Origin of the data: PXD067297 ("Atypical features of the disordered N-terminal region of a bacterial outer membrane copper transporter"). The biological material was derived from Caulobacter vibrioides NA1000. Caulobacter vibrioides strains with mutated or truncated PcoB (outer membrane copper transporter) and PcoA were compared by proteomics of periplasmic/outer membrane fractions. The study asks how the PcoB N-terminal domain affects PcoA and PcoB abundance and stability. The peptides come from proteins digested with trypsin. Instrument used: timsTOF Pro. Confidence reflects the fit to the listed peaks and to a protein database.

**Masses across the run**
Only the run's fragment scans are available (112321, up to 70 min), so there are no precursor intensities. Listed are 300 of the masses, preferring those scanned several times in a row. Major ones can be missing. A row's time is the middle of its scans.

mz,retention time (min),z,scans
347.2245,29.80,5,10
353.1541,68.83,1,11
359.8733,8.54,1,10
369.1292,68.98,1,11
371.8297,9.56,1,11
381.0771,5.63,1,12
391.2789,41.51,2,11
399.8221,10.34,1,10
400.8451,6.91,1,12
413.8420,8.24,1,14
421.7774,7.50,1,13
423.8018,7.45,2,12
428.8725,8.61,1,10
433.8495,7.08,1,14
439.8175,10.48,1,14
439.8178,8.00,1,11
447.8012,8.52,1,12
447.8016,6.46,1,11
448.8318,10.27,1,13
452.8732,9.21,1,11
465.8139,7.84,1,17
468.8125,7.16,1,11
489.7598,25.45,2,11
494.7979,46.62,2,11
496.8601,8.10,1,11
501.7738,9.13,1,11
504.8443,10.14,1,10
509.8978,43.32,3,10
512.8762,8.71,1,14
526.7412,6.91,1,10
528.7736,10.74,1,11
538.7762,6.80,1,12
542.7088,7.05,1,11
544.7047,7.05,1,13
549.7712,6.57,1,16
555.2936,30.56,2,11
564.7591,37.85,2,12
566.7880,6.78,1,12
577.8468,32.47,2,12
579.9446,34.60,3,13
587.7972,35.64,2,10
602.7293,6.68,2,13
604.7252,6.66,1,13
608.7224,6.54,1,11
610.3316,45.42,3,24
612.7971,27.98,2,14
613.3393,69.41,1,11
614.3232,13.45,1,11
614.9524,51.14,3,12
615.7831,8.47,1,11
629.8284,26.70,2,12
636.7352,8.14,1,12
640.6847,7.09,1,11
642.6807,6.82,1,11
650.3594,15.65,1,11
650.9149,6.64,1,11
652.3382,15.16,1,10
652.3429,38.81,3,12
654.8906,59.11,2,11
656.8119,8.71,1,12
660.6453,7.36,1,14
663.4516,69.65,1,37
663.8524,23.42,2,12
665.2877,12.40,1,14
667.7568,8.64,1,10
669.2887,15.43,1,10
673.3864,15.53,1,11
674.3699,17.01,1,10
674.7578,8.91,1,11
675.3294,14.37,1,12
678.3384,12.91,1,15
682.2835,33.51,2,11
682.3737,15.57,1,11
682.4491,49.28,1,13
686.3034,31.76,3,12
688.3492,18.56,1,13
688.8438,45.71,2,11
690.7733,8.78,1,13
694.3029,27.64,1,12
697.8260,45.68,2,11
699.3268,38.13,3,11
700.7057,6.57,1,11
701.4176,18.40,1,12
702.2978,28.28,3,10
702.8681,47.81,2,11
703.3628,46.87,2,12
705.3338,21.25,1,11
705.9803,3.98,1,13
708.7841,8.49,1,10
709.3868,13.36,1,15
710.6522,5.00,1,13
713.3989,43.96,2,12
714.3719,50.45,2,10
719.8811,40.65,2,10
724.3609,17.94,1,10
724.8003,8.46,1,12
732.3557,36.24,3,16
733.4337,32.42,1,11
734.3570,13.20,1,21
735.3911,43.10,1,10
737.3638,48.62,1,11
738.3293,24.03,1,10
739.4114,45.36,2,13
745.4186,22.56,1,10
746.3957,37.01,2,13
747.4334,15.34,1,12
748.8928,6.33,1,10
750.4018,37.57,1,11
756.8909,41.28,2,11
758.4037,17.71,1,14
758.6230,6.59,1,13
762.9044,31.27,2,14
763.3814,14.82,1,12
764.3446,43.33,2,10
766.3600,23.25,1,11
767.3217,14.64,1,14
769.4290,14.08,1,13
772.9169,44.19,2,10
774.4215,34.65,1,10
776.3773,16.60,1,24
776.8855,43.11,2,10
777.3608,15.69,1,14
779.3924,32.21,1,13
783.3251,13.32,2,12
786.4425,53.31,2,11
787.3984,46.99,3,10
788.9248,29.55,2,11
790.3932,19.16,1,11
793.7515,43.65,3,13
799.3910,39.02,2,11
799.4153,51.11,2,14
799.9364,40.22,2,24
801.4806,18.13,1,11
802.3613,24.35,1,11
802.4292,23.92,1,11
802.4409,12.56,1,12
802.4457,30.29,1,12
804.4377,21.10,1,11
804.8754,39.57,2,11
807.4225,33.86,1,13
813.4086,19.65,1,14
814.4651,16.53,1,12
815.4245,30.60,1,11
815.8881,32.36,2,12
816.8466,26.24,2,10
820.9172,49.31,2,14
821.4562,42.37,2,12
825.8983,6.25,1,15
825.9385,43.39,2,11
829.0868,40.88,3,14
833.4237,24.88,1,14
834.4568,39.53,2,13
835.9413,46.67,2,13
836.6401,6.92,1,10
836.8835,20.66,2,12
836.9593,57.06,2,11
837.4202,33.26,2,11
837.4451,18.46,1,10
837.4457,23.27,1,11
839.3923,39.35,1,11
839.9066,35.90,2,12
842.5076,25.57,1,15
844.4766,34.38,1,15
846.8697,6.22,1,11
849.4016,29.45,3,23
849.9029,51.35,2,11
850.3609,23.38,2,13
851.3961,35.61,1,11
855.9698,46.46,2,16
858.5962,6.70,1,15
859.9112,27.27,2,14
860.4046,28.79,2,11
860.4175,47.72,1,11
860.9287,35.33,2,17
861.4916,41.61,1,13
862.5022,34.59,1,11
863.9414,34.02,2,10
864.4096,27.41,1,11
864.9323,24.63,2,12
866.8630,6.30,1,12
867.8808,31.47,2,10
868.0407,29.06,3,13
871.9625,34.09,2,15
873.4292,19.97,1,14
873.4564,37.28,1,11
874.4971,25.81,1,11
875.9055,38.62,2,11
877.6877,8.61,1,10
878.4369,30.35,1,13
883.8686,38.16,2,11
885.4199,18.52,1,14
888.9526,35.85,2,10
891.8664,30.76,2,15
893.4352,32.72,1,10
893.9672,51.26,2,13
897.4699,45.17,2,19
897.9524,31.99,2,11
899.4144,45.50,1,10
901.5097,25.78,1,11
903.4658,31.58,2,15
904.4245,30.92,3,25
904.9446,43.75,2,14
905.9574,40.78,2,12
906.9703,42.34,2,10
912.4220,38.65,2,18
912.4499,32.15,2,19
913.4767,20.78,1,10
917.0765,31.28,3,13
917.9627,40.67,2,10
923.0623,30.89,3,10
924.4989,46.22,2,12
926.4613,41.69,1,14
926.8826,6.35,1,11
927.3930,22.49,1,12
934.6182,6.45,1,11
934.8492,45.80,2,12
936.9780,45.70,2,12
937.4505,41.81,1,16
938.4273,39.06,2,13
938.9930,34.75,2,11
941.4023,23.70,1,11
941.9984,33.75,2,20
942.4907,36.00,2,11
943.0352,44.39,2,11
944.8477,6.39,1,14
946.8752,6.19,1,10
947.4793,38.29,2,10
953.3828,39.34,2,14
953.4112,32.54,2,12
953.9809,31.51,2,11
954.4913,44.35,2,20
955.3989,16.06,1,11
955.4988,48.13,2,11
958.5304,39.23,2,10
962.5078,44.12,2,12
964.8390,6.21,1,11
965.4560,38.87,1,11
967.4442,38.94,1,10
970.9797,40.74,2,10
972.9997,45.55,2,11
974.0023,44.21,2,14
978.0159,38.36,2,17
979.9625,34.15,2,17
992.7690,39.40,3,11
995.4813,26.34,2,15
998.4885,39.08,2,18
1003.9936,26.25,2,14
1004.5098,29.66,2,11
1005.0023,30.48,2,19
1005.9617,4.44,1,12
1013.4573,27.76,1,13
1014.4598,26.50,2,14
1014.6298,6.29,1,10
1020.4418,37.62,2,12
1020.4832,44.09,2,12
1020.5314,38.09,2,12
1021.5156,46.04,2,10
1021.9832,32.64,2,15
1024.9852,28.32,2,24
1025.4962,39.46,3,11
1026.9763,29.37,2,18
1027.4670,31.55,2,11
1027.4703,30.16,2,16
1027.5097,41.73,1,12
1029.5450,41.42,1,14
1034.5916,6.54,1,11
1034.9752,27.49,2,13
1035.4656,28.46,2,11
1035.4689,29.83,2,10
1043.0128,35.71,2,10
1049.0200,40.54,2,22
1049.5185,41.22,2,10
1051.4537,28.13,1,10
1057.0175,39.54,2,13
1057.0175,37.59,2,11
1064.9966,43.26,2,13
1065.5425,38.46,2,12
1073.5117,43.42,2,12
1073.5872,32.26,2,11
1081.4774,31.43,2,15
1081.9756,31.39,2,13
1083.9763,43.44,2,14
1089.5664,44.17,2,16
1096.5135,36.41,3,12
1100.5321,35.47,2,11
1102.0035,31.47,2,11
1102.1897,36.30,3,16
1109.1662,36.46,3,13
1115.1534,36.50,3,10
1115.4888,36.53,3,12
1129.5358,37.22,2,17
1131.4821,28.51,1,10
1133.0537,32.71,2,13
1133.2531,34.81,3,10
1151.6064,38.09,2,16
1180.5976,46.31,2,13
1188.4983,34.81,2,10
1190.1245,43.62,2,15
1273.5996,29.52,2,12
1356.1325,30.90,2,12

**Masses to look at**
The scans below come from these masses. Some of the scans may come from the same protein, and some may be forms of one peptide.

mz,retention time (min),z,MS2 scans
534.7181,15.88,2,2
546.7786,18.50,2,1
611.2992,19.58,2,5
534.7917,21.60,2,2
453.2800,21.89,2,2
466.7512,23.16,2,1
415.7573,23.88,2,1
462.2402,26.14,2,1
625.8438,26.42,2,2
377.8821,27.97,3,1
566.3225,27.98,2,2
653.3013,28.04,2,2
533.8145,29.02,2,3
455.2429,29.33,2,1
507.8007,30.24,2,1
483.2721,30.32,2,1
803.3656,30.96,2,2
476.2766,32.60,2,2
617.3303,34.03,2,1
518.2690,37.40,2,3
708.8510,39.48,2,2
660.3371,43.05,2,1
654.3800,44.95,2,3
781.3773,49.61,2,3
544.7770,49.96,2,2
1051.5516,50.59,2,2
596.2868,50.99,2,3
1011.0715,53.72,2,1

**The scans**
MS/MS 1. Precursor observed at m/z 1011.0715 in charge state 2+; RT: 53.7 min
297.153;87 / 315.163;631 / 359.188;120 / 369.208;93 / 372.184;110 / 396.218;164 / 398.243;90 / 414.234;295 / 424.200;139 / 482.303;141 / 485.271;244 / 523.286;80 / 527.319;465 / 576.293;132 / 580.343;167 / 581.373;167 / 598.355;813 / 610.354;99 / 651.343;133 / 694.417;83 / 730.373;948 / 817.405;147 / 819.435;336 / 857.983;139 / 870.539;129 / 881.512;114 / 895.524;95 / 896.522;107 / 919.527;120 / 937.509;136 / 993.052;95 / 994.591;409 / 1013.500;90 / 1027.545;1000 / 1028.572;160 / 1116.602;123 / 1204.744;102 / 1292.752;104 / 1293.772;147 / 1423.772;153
Best candidate: AATAVIAPSLVPLSPGAGASVTA
Estimated confidence: fairly high, 90%
Fragment annotation: b4-H2O at 297.153; b4 at 315.163; y4-H2O at 359.188; b5 at 414.234; internal PLSPGA at 523.286; b6 at 527.319; y7 at 576.293; b7-H2O at 580.343; b7 at 598.355; y9 at 730.373; y10 at 817.405; b10 at 895.524; b10 isotope at 896.522; b11 at 994.591; y12 at 1027.545; y16 at 1423.772

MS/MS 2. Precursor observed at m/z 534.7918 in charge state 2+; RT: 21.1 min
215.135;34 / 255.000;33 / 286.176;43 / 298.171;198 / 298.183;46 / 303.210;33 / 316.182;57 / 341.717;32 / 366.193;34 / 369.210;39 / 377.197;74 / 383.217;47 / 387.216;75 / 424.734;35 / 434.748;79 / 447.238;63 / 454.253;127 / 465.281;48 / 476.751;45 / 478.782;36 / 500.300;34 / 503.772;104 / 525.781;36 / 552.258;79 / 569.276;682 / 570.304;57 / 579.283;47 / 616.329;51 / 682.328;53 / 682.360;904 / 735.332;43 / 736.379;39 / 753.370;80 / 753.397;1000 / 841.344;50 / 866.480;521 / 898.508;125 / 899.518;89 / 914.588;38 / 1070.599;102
Best candidate: TIATIGEAHR
Estimated confidence: fairly high, 90%
Fragment annotation: b3 at 286.176; y3-NH3 at 366.193; b4-H2O at 369.210; y3 at 383.217; b4 at 387.216; b5 at 500.300; parent-H2O++ at 525.781; y5-NH3 at 552.258; y5 at 569.276; y6 at 682.360

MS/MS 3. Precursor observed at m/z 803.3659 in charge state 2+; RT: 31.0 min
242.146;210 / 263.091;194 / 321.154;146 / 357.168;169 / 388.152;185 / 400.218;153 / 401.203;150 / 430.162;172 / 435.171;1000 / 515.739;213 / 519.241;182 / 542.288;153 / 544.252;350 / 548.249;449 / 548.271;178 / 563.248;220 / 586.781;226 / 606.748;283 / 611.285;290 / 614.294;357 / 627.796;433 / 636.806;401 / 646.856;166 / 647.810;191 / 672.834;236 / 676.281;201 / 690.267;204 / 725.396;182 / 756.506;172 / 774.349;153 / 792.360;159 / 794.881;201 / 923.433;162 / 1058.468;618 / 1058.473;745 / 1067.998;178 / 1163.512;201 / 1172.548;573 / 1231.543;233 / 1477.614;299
Best candidate: IQDC[+57.0215]ASHFVITADE
Estimated confidence: low, 40%
Competing matches: none of these (low, 60%)
Fragment annotation: b2 at 242.146; y2 at 263.091; internal ITAD at 401.203; y4 at 435.171; y5 at 548.249; b11-H2O++ at 627.796; b11++ at 636.806; b9 at 1058.473; y11-H2O at 1231.543

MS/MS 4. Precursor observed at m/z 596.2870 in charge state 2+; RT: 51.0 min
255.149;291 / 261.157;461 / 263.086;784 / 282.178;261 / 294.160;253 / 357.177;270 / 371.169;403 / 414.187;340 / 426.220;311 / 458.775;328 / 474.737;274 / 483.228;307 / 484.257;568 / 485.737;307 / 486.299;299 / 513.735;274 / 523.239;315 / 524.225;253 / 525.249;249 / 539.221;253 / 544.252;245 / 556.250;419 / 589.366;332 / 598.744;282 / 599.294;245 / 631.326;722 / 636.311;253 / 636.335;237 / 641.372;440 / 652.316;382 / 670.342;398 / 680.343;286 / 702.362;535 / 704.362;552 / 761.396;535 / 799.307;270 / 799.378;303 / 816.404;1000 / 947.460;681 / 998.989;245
Best candidate: NAPC[+57.0215]IIFIDE
Estimated confidence: medium, 80%
Competing matches: none of these (very low, 20%)
Fragment annotation: a3 at 255.149; y2 at 263.086; internal PC[+57.0215]II at 484.257; y4 at 523.239; b5-NH3 at 539.221; b5 at 556.250; internal PC[+57.0215]IIF at 631.326; b6-NH3 at 652.316; b7-NH3 at 799.378; b7 at 816.404

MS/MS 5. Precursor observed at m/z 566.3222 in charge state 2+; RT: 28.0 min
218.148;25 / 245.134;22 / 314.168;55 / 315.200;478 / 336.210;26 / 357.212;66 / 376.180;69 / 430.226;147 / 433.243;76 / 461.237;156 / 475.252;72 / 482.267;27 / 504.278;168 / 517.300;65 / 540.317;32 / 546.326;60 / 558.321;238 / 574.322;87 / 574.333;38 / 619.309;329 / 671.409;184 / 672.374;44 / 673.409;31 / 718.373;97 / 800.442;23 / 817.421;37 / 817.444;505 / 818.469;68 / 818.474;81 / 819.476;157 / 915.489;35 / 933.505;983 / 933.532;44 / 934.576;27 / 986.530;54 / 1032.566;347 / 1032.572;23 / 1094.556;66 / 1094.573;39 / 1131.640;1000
Best candidate: VVDFLKDPAK
Estimated confidence: high, 99%
Fragment annotation: y2 at 218.148; b3 at 314.168; y3 at 315.200; y6++ at 336.210; internal LKD at 357.212; y4 at 430.226; a4 at 433.243; b4 at 461.237; internal VDFL at 475.252; internal DFLK at 504.278; y5-H2O at 540.317; a5 at 546.326; y5 at 558.321; b5 at 574.322; y6 at 671.409; b7 at 817.444; y7 at 818.474; y8-H2O at 915.489; y8 at 933.505; y9 at 1032.572; parent at 1131.640

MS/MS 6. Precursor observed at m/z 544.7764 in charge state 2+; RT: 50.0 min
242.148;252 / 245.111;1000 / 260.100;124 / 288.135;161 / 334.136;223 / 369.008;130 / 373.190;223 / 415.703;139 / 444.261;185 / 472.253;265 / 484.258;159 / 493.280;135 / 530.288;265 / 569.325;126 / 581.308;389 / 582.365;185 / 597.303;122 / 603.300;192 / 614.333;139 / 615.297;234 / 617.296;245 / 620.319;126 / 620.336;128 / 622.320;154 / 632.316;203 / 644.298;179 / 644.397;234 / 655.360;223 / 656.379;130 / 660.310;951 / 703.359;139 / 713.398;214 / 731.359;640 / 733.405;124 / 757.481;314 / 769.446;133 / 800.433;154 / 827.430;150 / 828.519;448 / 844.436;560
Best candidate: ALGMVMQLPE
Estimated confidence: high, 99%
Fragment annotation: b3 at 242.148; y2 at 245.111; internal GMV at 288.135; b4 at 373.190; a5 at 444.261; b5 at 472.253; b6 at 603.300; y5 at 617.296; a7 at 703.359; b7 at 731.359; b8-NH3 at 827.430; b8 at 844.436

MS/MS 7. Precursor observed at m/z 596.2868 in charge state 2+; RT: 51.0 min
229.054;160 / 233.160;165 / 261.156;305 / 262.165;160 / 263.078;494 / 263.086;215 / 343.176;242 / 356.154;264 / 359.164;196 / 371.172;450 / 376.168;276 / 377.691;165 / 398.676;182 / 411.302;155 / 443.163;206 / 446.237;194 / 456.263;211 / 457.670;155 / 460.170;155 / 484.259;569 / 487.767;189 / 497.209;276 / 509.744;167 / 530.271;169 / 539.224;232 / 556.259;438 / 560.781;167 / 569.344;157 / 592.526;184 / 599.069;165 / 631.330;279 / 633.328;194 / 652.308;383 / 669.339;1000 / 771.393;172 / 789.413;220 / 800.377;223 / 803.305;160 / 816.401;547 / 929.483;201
Best candidate: NAPC[+57.0215]IIFIDE
Estimated confidence: high, 99%
Fragment annotation: y2 at 263.086; internal PC[+57.0215]I at 371.172; y3 at 376.168; b4 at 443.163; b5-NH3 at 539.224; b5 at 556.259; b6-NH3 at 652.308; b6 at 669.339; b7 at 816.401; b8 at 929.483

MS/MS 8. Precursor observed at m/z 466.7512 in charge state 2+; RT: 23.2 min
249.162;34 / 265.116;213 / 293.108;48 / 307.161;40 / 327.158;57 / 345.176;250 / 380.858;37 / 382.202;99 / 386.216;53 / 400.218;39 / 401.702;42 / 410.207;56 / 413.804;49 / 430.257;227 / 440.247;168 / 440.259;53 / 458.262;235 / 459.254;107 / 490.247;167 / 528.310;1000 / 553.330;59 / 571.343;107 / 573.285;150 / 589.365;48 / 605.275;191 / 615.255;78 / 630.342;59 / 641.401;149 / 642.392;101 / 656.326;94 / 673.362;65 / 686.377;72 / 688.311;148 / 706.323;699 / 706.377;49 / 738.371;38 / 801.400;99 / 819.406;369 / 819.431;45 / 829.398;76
Best candidate: ILTDKIDD
Estimated confidence: high, 99%
Fragment annotation: internal TDK at 345.176; y7++ at 410.207; internal LTDK at 458.262; y4 at 490.247; b5-H2O at 553.330; b5 at 571.343; y5 at 605.275; y6-H2O at 688.311; y6 at 706.323; y7-H2O at 801.400; y7 at 819.406

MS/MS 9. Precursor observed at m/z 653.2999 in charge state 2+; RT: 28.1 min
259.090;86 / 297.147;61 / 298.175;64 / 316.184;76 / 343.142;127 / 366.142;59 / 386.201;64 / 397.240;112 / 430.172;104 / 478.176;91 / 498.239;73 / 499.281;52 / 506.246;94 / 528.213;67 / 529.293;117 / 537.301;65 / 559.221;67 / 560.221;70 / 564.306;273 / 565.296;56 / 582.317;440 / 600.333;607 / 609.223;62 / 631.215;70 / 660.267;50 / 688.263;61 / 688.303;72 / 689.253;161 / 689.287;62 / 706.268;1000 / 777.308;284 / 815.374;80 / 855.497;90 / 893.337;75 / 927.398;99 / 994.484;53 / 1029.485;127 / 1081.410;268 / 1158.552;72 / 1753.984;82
Best candidate: TLTVNAPMNSEE
Estimated confidence: high, 99%
Fragment annotation: y2-H2O at 259.090; b3-H2O at 298.175; b3 at 316.184; internal PMN at 343.142; internal TVNA at 386.201; b4-H2O at 397.240; internal PMNS at 430.172; y4 at 478.176; b5 at 529.293; b6-H2O at 582.317; b6 at 600.333; y5 at 609.223; y6-H2O at 688.263; y6-NH3 at 689.253; y6 at 706.268; y7 at 777.308; b10 at 1029.485; b11 at 1158.552

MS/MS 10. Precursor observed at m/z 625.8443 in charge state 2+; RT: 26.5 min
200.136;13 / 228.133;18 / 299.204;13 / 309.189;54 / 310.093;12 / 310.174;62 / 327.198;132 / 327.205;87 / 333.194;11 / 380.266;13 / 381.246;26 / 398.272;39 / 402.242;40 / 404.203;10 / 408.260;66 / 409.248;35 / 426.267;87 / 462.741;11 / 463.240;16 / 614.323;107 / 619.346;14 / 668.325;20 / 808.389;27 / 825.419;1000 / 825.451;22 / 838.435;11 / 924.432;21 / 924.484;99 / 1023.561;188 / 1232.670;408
Best candidate: QVVVPNPDVAGR
Estimated confidence: fairly high, 90%
Fragment annotation: a2 at 200.136; b2 at 228.133; a3 at 299.204; b3-H2O at 309.189; b3-NH3 at 310.174; b3 at 327.205; a4 at 398.272; y4 at 402.242; y8-H2O++ at 404.203; b4-H2O at 408.260; b4-NH3 at 409.248; b4 at 426.267; y9++ at 462.741; y6 at 614.323; b6-H2O at 619.346; y8-NH3 at 808.389; y8 at 825.419; y9 at 924.484; y10 at 1023.561

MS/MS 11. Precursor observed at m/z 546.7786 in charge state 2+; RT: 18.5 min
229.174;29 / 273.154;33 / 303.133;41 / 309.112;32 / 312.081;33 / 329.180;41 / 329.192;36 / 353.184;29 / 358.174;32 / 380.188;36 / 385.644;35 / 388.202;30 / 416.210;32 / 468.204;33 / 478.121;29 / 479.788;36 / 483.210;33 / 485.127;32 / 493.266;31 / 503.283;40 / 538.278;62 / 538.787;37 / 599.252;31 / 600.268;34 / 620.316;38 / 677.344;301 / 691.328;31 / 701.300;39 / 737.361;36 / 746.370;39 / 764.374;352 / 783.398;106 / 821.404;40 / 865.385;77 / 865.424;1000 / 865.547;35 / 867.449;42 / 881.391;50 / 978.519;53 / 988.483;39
Best candidate: NITSGASSDIK
Estimated confidence: high, 99%
Fragment annotation: b3 at 329.180; b4 at 416.210; y6 at 620.316; y7 at 677.344; b8-NH3 at 701.300; y8-H2O at 746.370; y8 at 764.374; y9 at 865.424; y10 at 978.519

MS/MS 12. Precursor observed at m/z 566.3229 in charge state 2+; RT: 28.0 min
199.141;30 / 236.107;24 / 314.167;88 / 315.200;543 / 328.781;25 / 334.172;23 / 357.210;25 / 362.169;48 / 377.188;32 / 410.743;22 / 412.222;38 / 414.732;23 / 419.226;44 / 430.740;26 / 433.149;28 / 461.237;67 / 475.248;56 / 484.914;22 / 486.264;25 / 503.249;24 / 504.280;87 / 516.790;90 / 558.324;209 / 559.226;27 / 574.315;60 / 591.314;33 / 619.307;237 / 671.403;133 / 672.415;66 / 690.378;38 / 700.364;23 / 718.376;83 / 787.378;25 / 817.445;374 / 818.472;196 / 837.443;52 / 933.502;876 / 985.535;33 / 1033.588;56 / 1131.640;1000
The same precursor as scan 5 and at about the same time. Shared peaks include scan 5's b4, b5, b7, y3, y5, y6, y7 and y8.
Best candidate: VVDFLKDPAK
Estimated confidence: high, 99%
Fragment annotation: b2 at 199.141; b3 at 314.167; y3 at 315.200; internal LKD at 357.210; internal VDF at 362.169; y4-H2O at 412.222; b4 at 461.237; internal DFLK at 504.280; y9++ at 516.790; y5 at 558.324; b5 at 574.315; y6 at 671.403; b7 at 817.445; y7 at 818.472; y8 at 933.502; b9 at 985.535; parent at 1131.640

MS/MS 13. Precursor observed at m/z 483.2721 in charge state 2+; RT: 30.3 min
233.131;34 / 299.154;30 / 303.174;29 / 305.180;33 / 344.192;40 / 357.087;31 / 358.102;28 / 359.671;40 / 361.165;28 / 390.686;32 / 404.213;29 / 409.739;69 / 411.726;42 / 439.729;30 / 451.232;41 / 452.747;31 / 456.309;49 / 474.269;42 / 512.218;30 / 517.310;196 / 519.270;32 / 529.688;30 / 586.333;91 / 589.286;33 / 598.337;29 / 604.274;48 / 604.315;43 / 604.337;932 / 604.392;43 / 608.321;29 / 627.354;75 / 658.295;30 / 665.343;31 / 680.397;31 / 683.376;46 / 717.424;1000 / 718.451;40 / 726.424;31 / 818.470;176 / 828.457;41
Best candidate: FTLSTLQR
Estimated confidence: high, 99%
Fragment annotation: y2 at 303.174; b3-H2O at 344.192; y7++ at 409.739; parent-H2O++ at 474.269; y4 at 517.310; y5-H2O at 586.333; y5 at 604.337; y6 at 717.424; y7 at 818.470

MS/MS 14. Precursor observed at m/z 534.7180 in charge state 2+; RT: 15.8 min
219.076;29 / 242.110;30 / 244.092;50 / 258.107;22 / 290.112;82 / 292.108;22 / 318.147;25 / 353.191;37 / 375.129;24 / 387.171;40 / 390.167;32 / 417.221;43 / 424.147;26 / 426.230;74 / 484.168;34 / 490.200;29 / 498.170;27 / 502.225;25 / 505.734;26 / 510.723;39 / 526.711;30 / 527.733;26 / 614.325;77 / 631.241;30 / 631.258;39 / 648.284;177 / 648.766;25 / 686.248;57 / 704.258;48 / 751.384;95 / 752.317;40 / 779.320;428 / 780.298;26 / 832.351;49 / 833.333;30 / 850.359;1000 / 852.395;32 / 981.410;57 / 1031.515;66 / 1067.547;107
Best candidate: SMAMNEEEK
Estimated confidence: high, 99%
Fragment annotation: b2 at 219.076; internal NE at 244.092; b3 at 290.112; y6++ at 390.167; y5-NH3 at 631.258; y5 at 648.284; y6 at 779.320; y7-H2O at 832.351; y7-NH3 at 833.333; y7 at 850.359; y8 at 981.410

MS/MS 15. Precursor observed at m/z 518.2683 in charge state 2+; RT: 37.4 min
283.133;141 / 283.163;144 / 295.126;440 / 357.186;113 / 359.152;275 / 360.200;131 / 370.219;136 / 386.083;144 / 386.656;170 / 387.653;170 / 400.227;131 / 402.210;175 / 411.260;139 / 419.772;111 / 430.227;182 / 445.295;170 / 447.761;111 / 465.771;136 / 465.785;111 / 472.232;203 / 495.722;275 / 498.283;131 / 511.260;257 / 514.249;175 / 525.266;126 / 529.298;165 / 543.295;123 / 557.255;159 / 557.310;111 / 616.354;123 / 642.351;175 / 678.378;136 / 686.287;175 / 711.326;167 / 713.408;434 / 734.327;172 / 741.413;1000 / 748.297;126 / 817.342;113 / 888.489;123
Best candidate: KDDVALVFE
Estimated confidence: fairly high, 95%
Fragment annotation: y2 at 295.126; b3 at 359.152; b5-H2O at 511.260; b6 at 642.351; b7 at 741.413; b8 at 888.489

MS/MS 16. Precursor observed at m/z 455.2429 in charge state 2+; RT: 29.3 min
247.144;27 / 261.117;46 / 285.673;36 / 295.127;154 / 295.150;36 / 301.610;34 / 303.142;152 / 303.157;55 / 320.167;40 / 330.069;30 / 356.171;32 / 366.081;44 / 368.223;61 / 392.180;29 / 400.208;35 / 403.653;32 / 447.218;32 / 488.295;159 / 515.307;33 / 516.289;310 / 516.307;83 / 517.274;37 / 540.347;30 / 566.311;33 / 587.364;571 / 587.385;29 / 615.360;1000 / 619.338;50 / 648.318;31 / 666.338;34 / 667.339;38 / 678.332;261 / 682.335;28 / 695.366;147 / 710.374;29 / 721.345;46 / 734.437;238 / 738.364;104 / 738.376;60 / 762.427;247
Best candidate: YRPVVFE
Estimated confidence: fairly high, 90%
Fragment annotation: internal VF at 247.144; y2 at 295.127; b2-NH3 at 303.142; b2 at 320.167; a4 at 488.295; b4 at 516.289; a5 at 587.364; b5 at 615.360; b6 at 762.427

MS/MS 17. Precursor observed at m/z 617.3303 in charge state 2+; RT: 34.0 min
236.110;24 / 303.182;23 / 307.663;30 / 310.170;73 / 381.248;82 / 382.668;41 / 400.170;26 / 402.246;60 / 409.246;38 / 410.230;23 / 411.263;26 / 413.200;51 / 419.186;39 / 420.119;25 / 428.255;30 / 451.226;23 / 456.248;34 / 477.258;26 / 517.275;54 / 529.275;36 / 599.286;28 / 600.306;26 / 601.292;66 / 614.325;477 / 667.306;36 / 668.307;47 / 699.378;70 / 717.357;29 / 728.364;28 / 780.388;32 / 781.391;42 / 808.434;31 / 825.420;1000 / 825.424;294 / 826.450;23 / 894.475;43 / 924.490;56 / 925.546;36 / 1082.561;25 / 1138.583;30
Relative to scan 10, the neutral mass is about 17.03 Da lighter. Recurring here: scan 10's y4, y6, y8 and y9. Moved by the same mass: that scan's b3 to 310.170, b4 to 409.246.
Best candidate: [-17.0265]-QVVVPNPDVAGR
Estimated confidence: high, 99%
Fragment annotation: y3 at 303.182; y6++ at 307.663; b3 at 310.170; a4 at 381.248; y4 at 402.246; b4 at 409.246; y5 at 517.275; y6 at 614.325; b7-H2O at 699.378; y7 at 728.364; y8 at 825.420; y9 at 924.490

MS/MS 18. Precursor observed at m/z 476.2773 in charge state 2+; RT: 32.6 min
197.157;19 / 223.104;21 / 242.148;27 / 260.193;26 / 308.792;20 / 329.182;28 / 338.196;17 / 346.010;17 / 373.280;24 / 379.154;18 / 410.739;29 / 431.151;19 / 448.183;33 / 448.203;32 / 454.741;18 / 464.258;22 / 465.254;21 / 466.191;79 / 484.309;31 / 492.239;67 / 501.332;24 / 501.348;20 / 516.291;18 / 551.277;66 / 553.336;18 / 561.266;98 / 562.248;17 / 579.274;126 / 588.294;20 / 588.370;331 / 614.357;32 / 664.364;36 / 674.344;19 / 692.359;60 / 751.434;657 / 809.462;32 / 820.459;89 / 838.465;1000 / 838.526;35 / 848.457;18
Best candidate: ISYSQLLK
Estimated confidence: high, 99%
Fragment annotation: internal QL at 242.148; y2 at 260.193; internal SQL at 329.182; y3 at 373.280; internal SYSQ at 466.191; y4-NH3 at 484.309; a5 at 551.277; b5-H2O at 561.266; b5-NH3 at 562.248; b5 at 579.274; y5 at 588.370; a6 at 664.364; b6-H2O at 674.344; b6 at 692.359; y6 at 751.434; y7-H2O at 820.459; y7 at 838.465

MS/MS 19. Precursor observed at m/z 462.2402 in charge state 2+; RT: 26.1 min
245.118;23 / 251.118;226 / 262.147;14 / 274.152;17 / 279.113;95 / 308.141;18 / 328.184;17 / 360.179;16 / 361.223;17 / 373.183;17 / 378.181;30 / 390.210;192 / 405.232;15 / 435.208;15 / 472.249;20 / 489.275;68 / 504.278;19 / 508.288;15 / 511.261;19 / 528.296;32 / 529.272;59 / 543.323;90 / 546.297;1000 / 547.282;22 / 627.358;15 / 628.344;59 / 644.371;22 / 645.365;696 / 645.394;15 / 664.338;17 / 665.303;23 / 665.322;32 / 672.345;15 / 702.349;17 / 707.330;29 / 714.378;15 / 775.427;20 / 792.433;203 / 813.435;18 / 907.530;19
Best candidate: MFVGVGASR
Estimated confidence: high, 99%
Fragment annotation: a2 at 251.118; y2 at 262.147; b2 at 279.113; b3-H2O at 360.179; y4-NH3 at 373.183; b3 at 378.181; y4 at 390.210; b4 at 435.208; y5-NH3 at 472.249; y5 at 489.275; y6-H2O at 528.296; y6-NH3 at 529.272; y6 at 546.297; y7-H2O at 627.358; y7-NH3 at 628.344; y7 at 645.365; y8 at 792.433

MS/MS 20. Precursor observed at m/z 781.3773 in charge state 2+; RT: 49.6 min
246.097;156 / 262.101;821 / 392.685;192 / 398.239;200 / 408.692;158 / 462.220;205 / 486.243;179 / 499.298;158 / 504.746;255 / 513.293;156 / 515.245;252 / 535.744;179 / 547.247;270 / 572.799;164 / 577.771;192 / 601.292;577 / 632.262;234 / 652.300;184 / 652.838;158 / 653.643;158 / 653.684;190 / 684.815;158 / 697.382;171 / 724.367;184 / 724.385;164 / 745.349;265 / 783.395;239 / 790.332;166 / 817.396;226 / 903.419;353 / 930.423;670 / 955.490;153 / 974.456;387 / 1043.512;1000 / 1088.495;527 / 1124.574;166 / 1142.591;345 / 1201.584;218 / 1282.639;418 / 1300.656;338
Best candidate: GTPGFSGADLANLVNE
Estimated confidence: fairly high, 90%
Fragment annotation: y2 at 262.101; internal ANLV at 398.239; b6 at 547.247; b9 at 790.332; b10 at 903.419; b11 at 974.456; b12 at 1088.495; b13 at 1201.584; b14-H2O at 1282.639; b14 at 1300.656

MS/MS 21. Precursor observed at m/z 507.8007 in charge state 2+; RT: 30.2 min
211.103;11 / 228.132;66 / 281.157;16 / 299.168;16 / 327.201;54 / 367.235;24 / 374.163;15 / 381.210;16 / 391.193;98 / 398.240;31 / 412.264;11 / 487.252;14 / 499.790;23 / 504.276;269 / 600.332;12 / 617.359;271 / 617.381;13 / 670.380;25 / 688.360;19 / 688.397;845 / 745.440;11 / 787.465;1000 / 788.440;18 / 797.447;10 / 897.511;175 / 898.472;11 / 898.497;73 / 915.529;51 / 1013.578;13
Best candidate: VQVAILSER
Estimated confidence: high, 99%
Fragment annotation: b2 at 228.132; internal QVA at 299.168; b3 at 327.201; y3-NH3 at 374.163; b4-NH3 at 381.210; y3 at 391.193; b4 at 398.240; y4-NH3 at 487.252; y4 at 504.276; y5-NH3 at 600.332; y5 at 617.359; y6-H2O at 670.380; y6 at 688.397; y7 at 787.465; y8-H2O at 897.511; y8-NH3 at 898.497; y8 at 915.529

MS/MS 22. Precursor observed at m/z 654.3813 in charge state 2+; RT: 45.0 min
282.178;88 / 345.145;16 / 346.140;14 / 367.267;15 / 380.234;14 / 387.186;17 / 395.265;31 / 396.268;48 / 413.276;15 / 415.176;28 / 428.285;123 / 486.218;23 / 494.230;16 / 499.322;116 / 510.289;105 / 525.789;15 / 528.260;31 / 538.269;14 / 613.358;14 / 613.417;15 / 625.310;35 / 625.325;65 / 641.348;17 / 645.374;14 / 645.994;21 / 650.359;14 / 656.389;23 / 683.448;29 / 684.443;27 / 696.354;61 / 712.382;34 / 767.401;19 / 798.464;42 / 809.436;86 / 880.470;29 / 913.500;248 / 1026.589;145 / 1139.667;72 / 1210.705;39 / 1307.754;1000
Best candidate: PALLDDAIAPALK
Estimated confidence: high, 99%
Fragment annotation: b3 at 282.178; a4 at 367.267; b4 at 395.265; y4 at 428.285; y5 at 499.322; b5 at 510.289; b6 at 625.325; parent-H2O++ at 645.374; y7 at 683.448; b7 at 696.354; y8 at 798.464; b8 at 809.436; b9 at 880.470; y9 at 913.500; y10 at 1026.589; y11 at 1139.667; y12 at 1210.705; parent at 1307.754

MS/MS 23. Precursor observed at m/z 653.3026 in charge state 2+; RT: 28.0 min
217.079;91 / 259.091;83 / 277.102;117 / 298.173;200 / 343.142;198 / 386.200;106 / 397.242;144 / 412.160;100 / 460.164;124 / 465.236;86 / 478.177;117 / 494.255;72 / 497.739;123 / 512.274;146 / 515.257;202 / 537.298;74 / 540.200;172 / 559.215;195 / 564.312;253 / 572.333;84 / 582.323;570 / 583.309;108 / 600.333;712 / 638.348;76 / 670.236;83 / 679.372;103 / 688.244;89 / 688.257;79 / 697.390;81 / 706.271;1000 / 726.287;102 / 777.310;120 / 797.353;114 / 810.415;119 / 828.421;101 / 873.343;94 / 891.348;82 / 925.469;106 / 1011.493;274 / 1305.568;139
The same precursor as scan 9 and at about the same time. Recurring here: that scan's b6, y4, y6 and y7.
Best candidate: TLTVNAPMNSEE
Estimated confidence: high, 99%
Fragment annotation: y2-H2O at 259.091; y2 at 277.102; b3-H2O at 298.173; internal PMN at 343.142; internal TVNA at 386.200; b4-H2O at 397.242; y4-H2O at 460.164; y4 at 478.177; b5-NH3 at 512.274; internal PMNSE at 559.215; b6-H2O at 582.323; b6-NH3 at 583.309; b6 at 600.333; b7-H2O at 679.372; y6-H2O at 688.257; b7 at 697.390; y6 at 706.271; y7 at 777.310; b8-H2O at 810.415; b8 at 828.421; y8-H2O at 873.343; y8 at 891.348; b10-H2O at 1011.493

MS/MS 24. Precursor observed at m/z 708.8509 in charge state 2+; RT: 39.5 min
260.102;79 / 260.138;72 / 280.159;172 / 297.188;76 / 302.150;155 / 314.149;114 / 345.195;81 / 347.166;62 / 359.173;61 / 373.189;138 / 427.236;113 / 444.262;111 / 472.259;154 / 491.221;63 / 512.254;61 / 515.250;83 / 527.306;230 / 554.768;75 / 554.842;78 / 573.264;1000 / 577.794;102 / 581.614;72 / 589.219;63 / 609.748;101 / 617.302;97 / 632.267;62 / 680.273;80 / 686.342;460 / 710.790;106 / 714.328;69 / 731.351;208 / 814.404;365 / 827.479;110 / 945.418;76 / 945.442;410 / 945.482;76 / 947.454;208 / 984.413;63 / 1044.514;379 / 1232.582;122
Compared with scan 6, the neutral mass is about 328.15 Da heavier. Shared peaks include scan 6's b4, b5 and b7. Moved by the same mass: scan 6's y2 to 573.264 (y5 here), y5 to 945.442 (y8 here).
Best candidate: ALGMVMQLPEGDR
Estimated confidence: high, 99%
Fragment annotation: internal LGM at 302.150; a4 at 345.195; y3 at 347.166; internal VMQ at 359.173; b4 at 373.189; a5 at 444.262; b5 at 472.259; y5 at 573.264; y6 at 686.342; b7-NH3 at 714.328; b7 at 731.351; y7 at 814.404; y8 at 945.442; y9 at 1044.514; y11 at 1232.582

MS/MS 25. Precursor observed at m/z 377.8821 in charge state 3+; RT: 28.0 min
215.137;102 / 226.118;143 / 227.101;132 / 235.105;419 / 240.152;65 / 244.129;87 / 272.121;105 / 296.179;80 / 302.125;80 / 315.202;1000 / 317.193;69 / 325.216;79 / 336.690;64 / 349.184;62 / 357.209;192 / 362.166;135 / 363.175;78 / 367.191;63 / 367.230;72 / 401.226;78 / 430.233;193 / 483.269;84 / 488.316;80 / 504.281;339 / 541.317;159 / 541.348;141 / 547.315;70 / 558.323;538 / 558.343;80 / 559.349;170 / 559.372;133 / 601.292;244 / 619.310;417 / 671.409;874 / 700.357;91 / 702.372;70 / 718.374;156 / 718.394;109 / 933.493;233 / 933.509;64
Same neutral mass as scan 5, at another charge and at about the same time. Shared peaks include that scan's y3, y4, y5, y6 and y8.
Best candidate: VVDFLKDPAK
Estimated confidence: high, 99%
Fragment annotation: y3 at 315.202; y7-NH3++ at 401.226; y4 at 430.233; internal DFLK at 504.281; y5 at 558.323; y6 at 671.409; y8 at 933.509

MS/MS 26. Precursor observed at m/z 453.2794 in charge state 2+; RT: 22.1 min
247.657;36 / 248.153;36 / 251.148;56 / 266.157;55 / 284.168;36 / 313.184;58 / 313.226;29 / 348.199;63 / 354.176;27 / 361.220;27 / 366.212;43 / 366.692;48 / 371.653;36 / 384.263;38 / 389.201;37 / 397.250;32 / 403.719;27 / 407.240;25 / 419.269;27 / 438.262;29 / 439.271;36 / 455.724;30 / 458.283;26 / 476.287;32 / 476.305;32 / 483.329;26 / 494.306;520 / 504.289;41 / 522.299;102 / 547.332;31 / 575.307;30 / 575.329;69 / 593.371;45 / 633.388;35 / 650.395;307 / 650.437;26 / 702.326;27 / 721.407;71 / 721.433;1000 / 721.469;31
Best candidate: AIAGVPLHK
Estimated confidence: high, 99%
Fragment annotation: y4++ at 247.657; internal LH at 251.148; y2 at 284.168; b4 at 313.184; internal PLH at 348.199; y7++ at 361.220; y3 at 397.250; y4 at 494.306; y5 at 593.371; y6 at 650.395; y7 at 721.433

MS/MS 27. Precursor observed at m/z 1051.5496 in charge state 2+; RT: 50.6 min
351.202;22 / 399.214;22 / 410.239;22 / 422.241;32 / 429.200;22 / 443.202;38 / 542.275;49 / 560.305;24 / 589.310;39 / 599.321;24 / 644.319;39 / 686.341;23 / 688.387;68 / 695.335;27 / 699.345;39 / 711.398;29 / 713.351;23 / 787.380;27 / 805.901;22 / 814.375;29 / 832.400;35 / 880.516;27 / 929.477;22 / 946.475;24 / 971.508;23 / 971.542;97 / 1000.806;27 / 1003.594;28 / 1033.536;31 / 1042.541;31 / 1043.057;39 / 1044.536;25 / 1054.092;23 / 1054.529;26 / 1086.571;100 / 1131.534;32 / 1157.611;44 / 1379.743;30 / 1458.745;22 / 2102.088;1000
Best candidate: LGSLGDTSTLADPSVVDDLVK
Estimated confidence: fairly high, 90%
Fragment annotation: b5-H2O at 410.239; y5 at 589.310; b7 at 644.319; y6 at 688.387; b8-H2O at 713.351; b9-H2O at 814.375; b9 at 832.400; y9 at 971.542; parent-H2O++ at 1042.541; y10 at 1086.571; b12 at 1131.534; y11 at 1157.611; y14 at 1458.745; parent at 2102.088

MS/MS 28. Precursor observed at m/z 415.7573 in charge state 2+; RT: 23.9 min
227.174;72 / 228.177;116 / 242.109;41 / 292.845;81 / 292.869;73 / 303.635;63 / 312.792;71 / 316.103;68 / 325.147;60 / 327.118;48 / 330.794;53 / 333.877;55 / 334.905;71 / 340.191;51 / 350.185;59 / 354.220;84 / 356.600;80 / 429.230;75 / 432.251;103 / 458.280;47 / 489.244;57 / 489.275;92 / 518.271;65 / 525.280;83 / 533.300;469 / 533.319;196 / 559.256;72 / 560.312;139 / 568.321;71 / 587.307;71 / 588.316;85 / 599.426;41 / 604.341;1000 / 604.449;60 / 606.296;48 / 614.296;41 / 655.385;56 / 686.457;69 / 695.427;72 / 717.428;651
Best candidate: ILATGLSR
Estimated confidence: high, 98%
Fragment annotation: b2 at 227.174; y4 at 432.251; y5 at 533.300; y6-NH3 at 587.307; y6 at 604.341; y7 at 717.428

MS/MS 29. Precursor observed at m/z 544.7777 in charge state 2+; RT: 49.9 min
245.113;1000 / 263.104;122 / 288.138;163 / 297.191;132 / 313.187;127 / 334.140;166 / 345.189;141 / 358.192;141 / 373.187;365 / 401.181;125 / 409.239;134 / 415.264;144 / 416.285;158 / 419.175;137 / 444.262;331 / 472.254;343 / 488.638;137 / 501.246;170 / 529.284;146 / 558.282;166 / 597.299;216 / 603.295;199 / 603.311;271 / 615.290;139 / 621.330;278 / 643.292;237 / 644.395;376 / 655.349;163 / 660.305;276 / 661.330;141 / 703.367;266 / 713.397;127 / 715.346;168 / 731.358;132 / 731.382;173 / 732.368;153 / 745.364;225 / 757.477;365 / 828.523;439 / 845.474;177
The same precursor as scan 6 and at about the same time. The peaks in common include that scan's b4, b5, b6, b7 and y2.
Best candidate: ALGMVMQLPE
Estimated confidence: high, 99%
Fragment annotation: y2 at 245.113; internal GMV at 288.138; y3 at 358.192; b4 at 373.187; internal GMVM at 419.175; a5 at 444.262; b5 at 472.254; b6 at 603.295; b7 at 731.358

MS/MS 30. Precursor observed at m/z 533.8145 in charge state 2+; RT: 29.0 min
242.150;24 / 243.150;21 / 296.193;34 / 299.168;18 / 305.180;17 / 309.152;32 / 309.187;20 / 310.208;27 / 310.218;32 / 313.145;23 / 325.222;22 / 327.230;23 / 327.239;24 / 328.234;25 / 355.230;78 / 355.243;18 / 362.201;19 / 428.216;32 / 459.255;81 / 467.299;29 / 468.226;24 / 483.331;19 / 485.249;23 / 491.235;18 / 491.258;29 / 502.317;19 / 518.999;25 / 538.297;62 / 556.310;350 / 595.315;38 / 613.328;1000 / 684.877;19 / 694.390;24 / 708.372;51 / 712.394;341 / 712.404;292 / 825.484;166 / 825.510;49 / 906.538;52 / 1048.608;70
Best candidate: GALLVGPPGTGK
Estimated confidence: high, 99%
Fragment annotation: b3 at 242.150; y3 at 305.180; internal GPPG at 309.152; a4 at 327.239; b4 at 355.230; y4 at 362.201; y5 at 459.255; y6-H2O at 538.297; y6 at 556.310; y7-H2O at 595.315; y7 at 613.328; y8-H2O at 694.390; y8 at 712.394; y9 at 825.484

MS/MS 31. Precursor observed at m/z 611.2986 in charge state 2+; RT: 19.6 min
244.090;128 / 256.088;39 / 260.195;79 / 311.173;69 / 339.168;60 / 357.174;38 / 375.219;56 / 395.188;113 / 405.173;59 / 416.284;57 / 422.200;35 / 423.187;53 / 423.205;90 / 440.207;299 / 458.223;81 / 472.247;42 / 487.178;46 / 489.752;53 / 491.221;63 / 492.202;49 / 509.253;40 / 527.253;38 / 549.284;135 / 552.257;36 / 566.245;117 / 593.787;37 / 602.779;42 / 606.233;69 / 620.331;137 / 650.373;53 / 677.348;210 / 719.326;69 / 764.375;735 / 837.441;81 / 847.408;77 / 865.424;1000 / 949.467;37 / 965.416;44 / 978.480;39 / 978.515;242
Compared with scan 11, the neutral mass is about 129.04 Da heavier. Recurring here: scan 11's y6, y7, y8, y9 and y10. Moved by the same mass: scan 11's b3 to 458.223 (b4 here).
Best candidate: ENITSGASSDIK
Estimated confidence: high, 99%
Fragment annotation: b2 at 244.090; y2 at 260.195; b3-H2O at 339.168; b3 at 357.174; y3 at 375.219; b4-H2O at 440.207; b4 at 458.223; y10++ at 489.752; b5-H2O at 527.253; y5 at 549.284; parent-NH3++ at 602.779; y6 at 620.331; y7 at 677.348; y8 at 764.375; y9-H2O at 847.408; y9 at 865.424; y10 at 978.515

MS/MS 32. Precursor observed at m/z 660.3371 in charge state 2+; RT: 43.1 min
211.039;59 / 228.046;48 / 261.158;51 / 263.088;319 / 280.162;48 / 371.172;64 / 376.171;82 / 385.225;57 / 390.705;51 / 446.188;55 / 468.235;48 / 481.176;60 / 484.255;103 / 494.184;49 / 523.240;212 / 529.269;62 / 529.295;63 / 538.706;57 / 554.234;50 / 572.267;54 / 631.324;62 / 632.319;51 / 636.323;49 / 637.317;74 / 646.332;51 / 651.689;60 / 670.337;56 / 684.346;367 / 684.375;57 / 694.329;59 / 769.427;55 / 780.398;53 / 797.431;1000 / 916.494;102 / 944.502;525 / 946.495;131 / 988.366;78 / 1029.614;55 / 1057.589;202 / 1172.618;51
Relative to scan 7, the neutral mass is about 128.10 Da heavier. The peaks in common include that scan's y2 and y3. Moved by the same mass: that scan's b5 to 684.346 (b6 here), b6 to 797.431 (b7 here), b7 to 944.502 (b8 here), b8 to 1057.589 (b9 here).
Best candidate: KNAPC[+57.0215]IIFIDE
Estimated confidence: high, 99%
Fragment annotation: internal IF at 261.158; y2 at 263.088; internal PC[+57.0215]I at 371.172; y3 at 376.171; b7-NH3++ at 390.705; internal PC[+57.0215]II at 484.255; y4 at 523.240; b9++ at 529.295; b5-NH3 at 554.234; internal PC[+57.0215]IIF at 631.324; y5 at 636.323; b6 at 684.346; b7-NH3 at 780.398; b7 at 797.431; b8 at 944.502; b9 at 1057.589; b10 at 1172.618

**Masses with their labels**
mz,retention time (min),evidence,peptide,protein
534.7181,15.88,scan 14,SMAMNEEEK,ftsH
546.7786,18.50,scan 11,NITSGASSDIK,ftsH
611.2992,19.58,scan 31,ENITSGASSDIK,ftsH
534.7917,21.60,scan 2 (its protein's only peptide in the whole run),TIATIGEAHR,N-acetylglucosamine-6-phosphate deacetylase (A0A0H3C418) (rests on one peptide)
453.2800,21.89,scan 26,AIAGVPLHK,NrtR DNA-binding winged helix domain-containing protein (A0A0H3C851)
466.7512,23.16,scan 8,ILTDKIDD,ftsH
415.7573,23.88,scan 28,ILATGLSR,NrtR DNA-binding winged helix domain-containing protein (A0A0H3C851)
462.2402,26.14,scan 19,MFVGVGASR,ftsH
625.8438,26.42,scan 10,QVVVPNPDVAGR,ftsH
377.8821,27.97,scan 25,VVDFLKDPAK,ftsH
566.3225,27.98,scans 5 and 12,VVDFLKDPAK,ftsH
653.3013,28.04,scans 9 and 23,TLTVNAPMNSEE,ftsH
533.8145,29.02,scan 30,GALLVGPPGTGK,ftsH
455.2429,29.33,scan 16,YRPVVFE,NrtR DNA-binding winged helix domain-containing protein (A0A0H3C851)
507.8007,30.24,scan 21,VQVAILSER,rpsO
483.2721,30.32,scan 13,FTLSTLQR,NrtR DNA-binding winged helix domain-containing protein (A0A0H3C851)
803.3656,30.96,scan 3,IQDC[+57.0215]ASHFVITADE (only a guess),"acsA, if the peptide is right"
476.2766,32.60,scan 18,ISYSQLLK,ftsH
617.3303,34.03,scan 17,[-17.0265]-QVVVPNPDVAGR,ftsH
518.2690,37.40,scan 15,KDDVALVFE,acsA
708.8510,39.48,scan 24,ALGMVMQLPEGDR,ftsH
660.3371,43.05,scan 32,KNAPC[+57.0215]IIFIDE,ftsH
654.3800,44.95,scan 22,PALLDDAIAPALK,NrtR DNA-binding winged helix domain-containing protein (A0A0H3C851)
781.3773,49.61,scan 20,GTPGFSGADLANLVNE,ftsH
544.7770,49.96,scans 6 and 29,ALGMVMQLPE,ftsH
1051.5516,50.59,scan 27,LGSLGDTSTLADPSVVDDLVK,acsA
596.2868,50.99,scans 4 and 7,NAPC[+57.0215]IIFIDE,ftsH
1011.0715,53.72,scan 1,AATAVIAPSLVPLSPGAGASVTA,ftsH

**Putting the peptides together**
- Scans 1, 5, 6, 7, 8, 9, 10, 11, 12, 14, 17, 18, 19, 20, 23, 24, 25, 29, 30, 31 and 32: 16 peptides of ATP-dependent zinc metalloprotease FtsH (ftsH, B8H444). These scans cover residues 34-41, 67-78, 166-175, 186-197, 223-231, 241-251, 315-326, 351-366, 399-407, 441-453, 482-493, 562-569 and 604-626 of its 626 residues. Scan 4 may belong here too.
- Scans 13, 16, 22, 26 and 28: 5 peptides of NrtR DNA-binding winged helix domain-containing protein (CCNA_01517, A0A0H3C851). These scans cover residues 154-166, 244-251, 258-264, 270-277 and 281-289 of its 342 residues.
- Scans 15 and 27: 2 peptides of Acetyl-coenzyme A synthetase (acsA, Q9A2I0). These scans cover residues 91-99 and 622-642 of its 647 residues. Scan 3 may belong here too.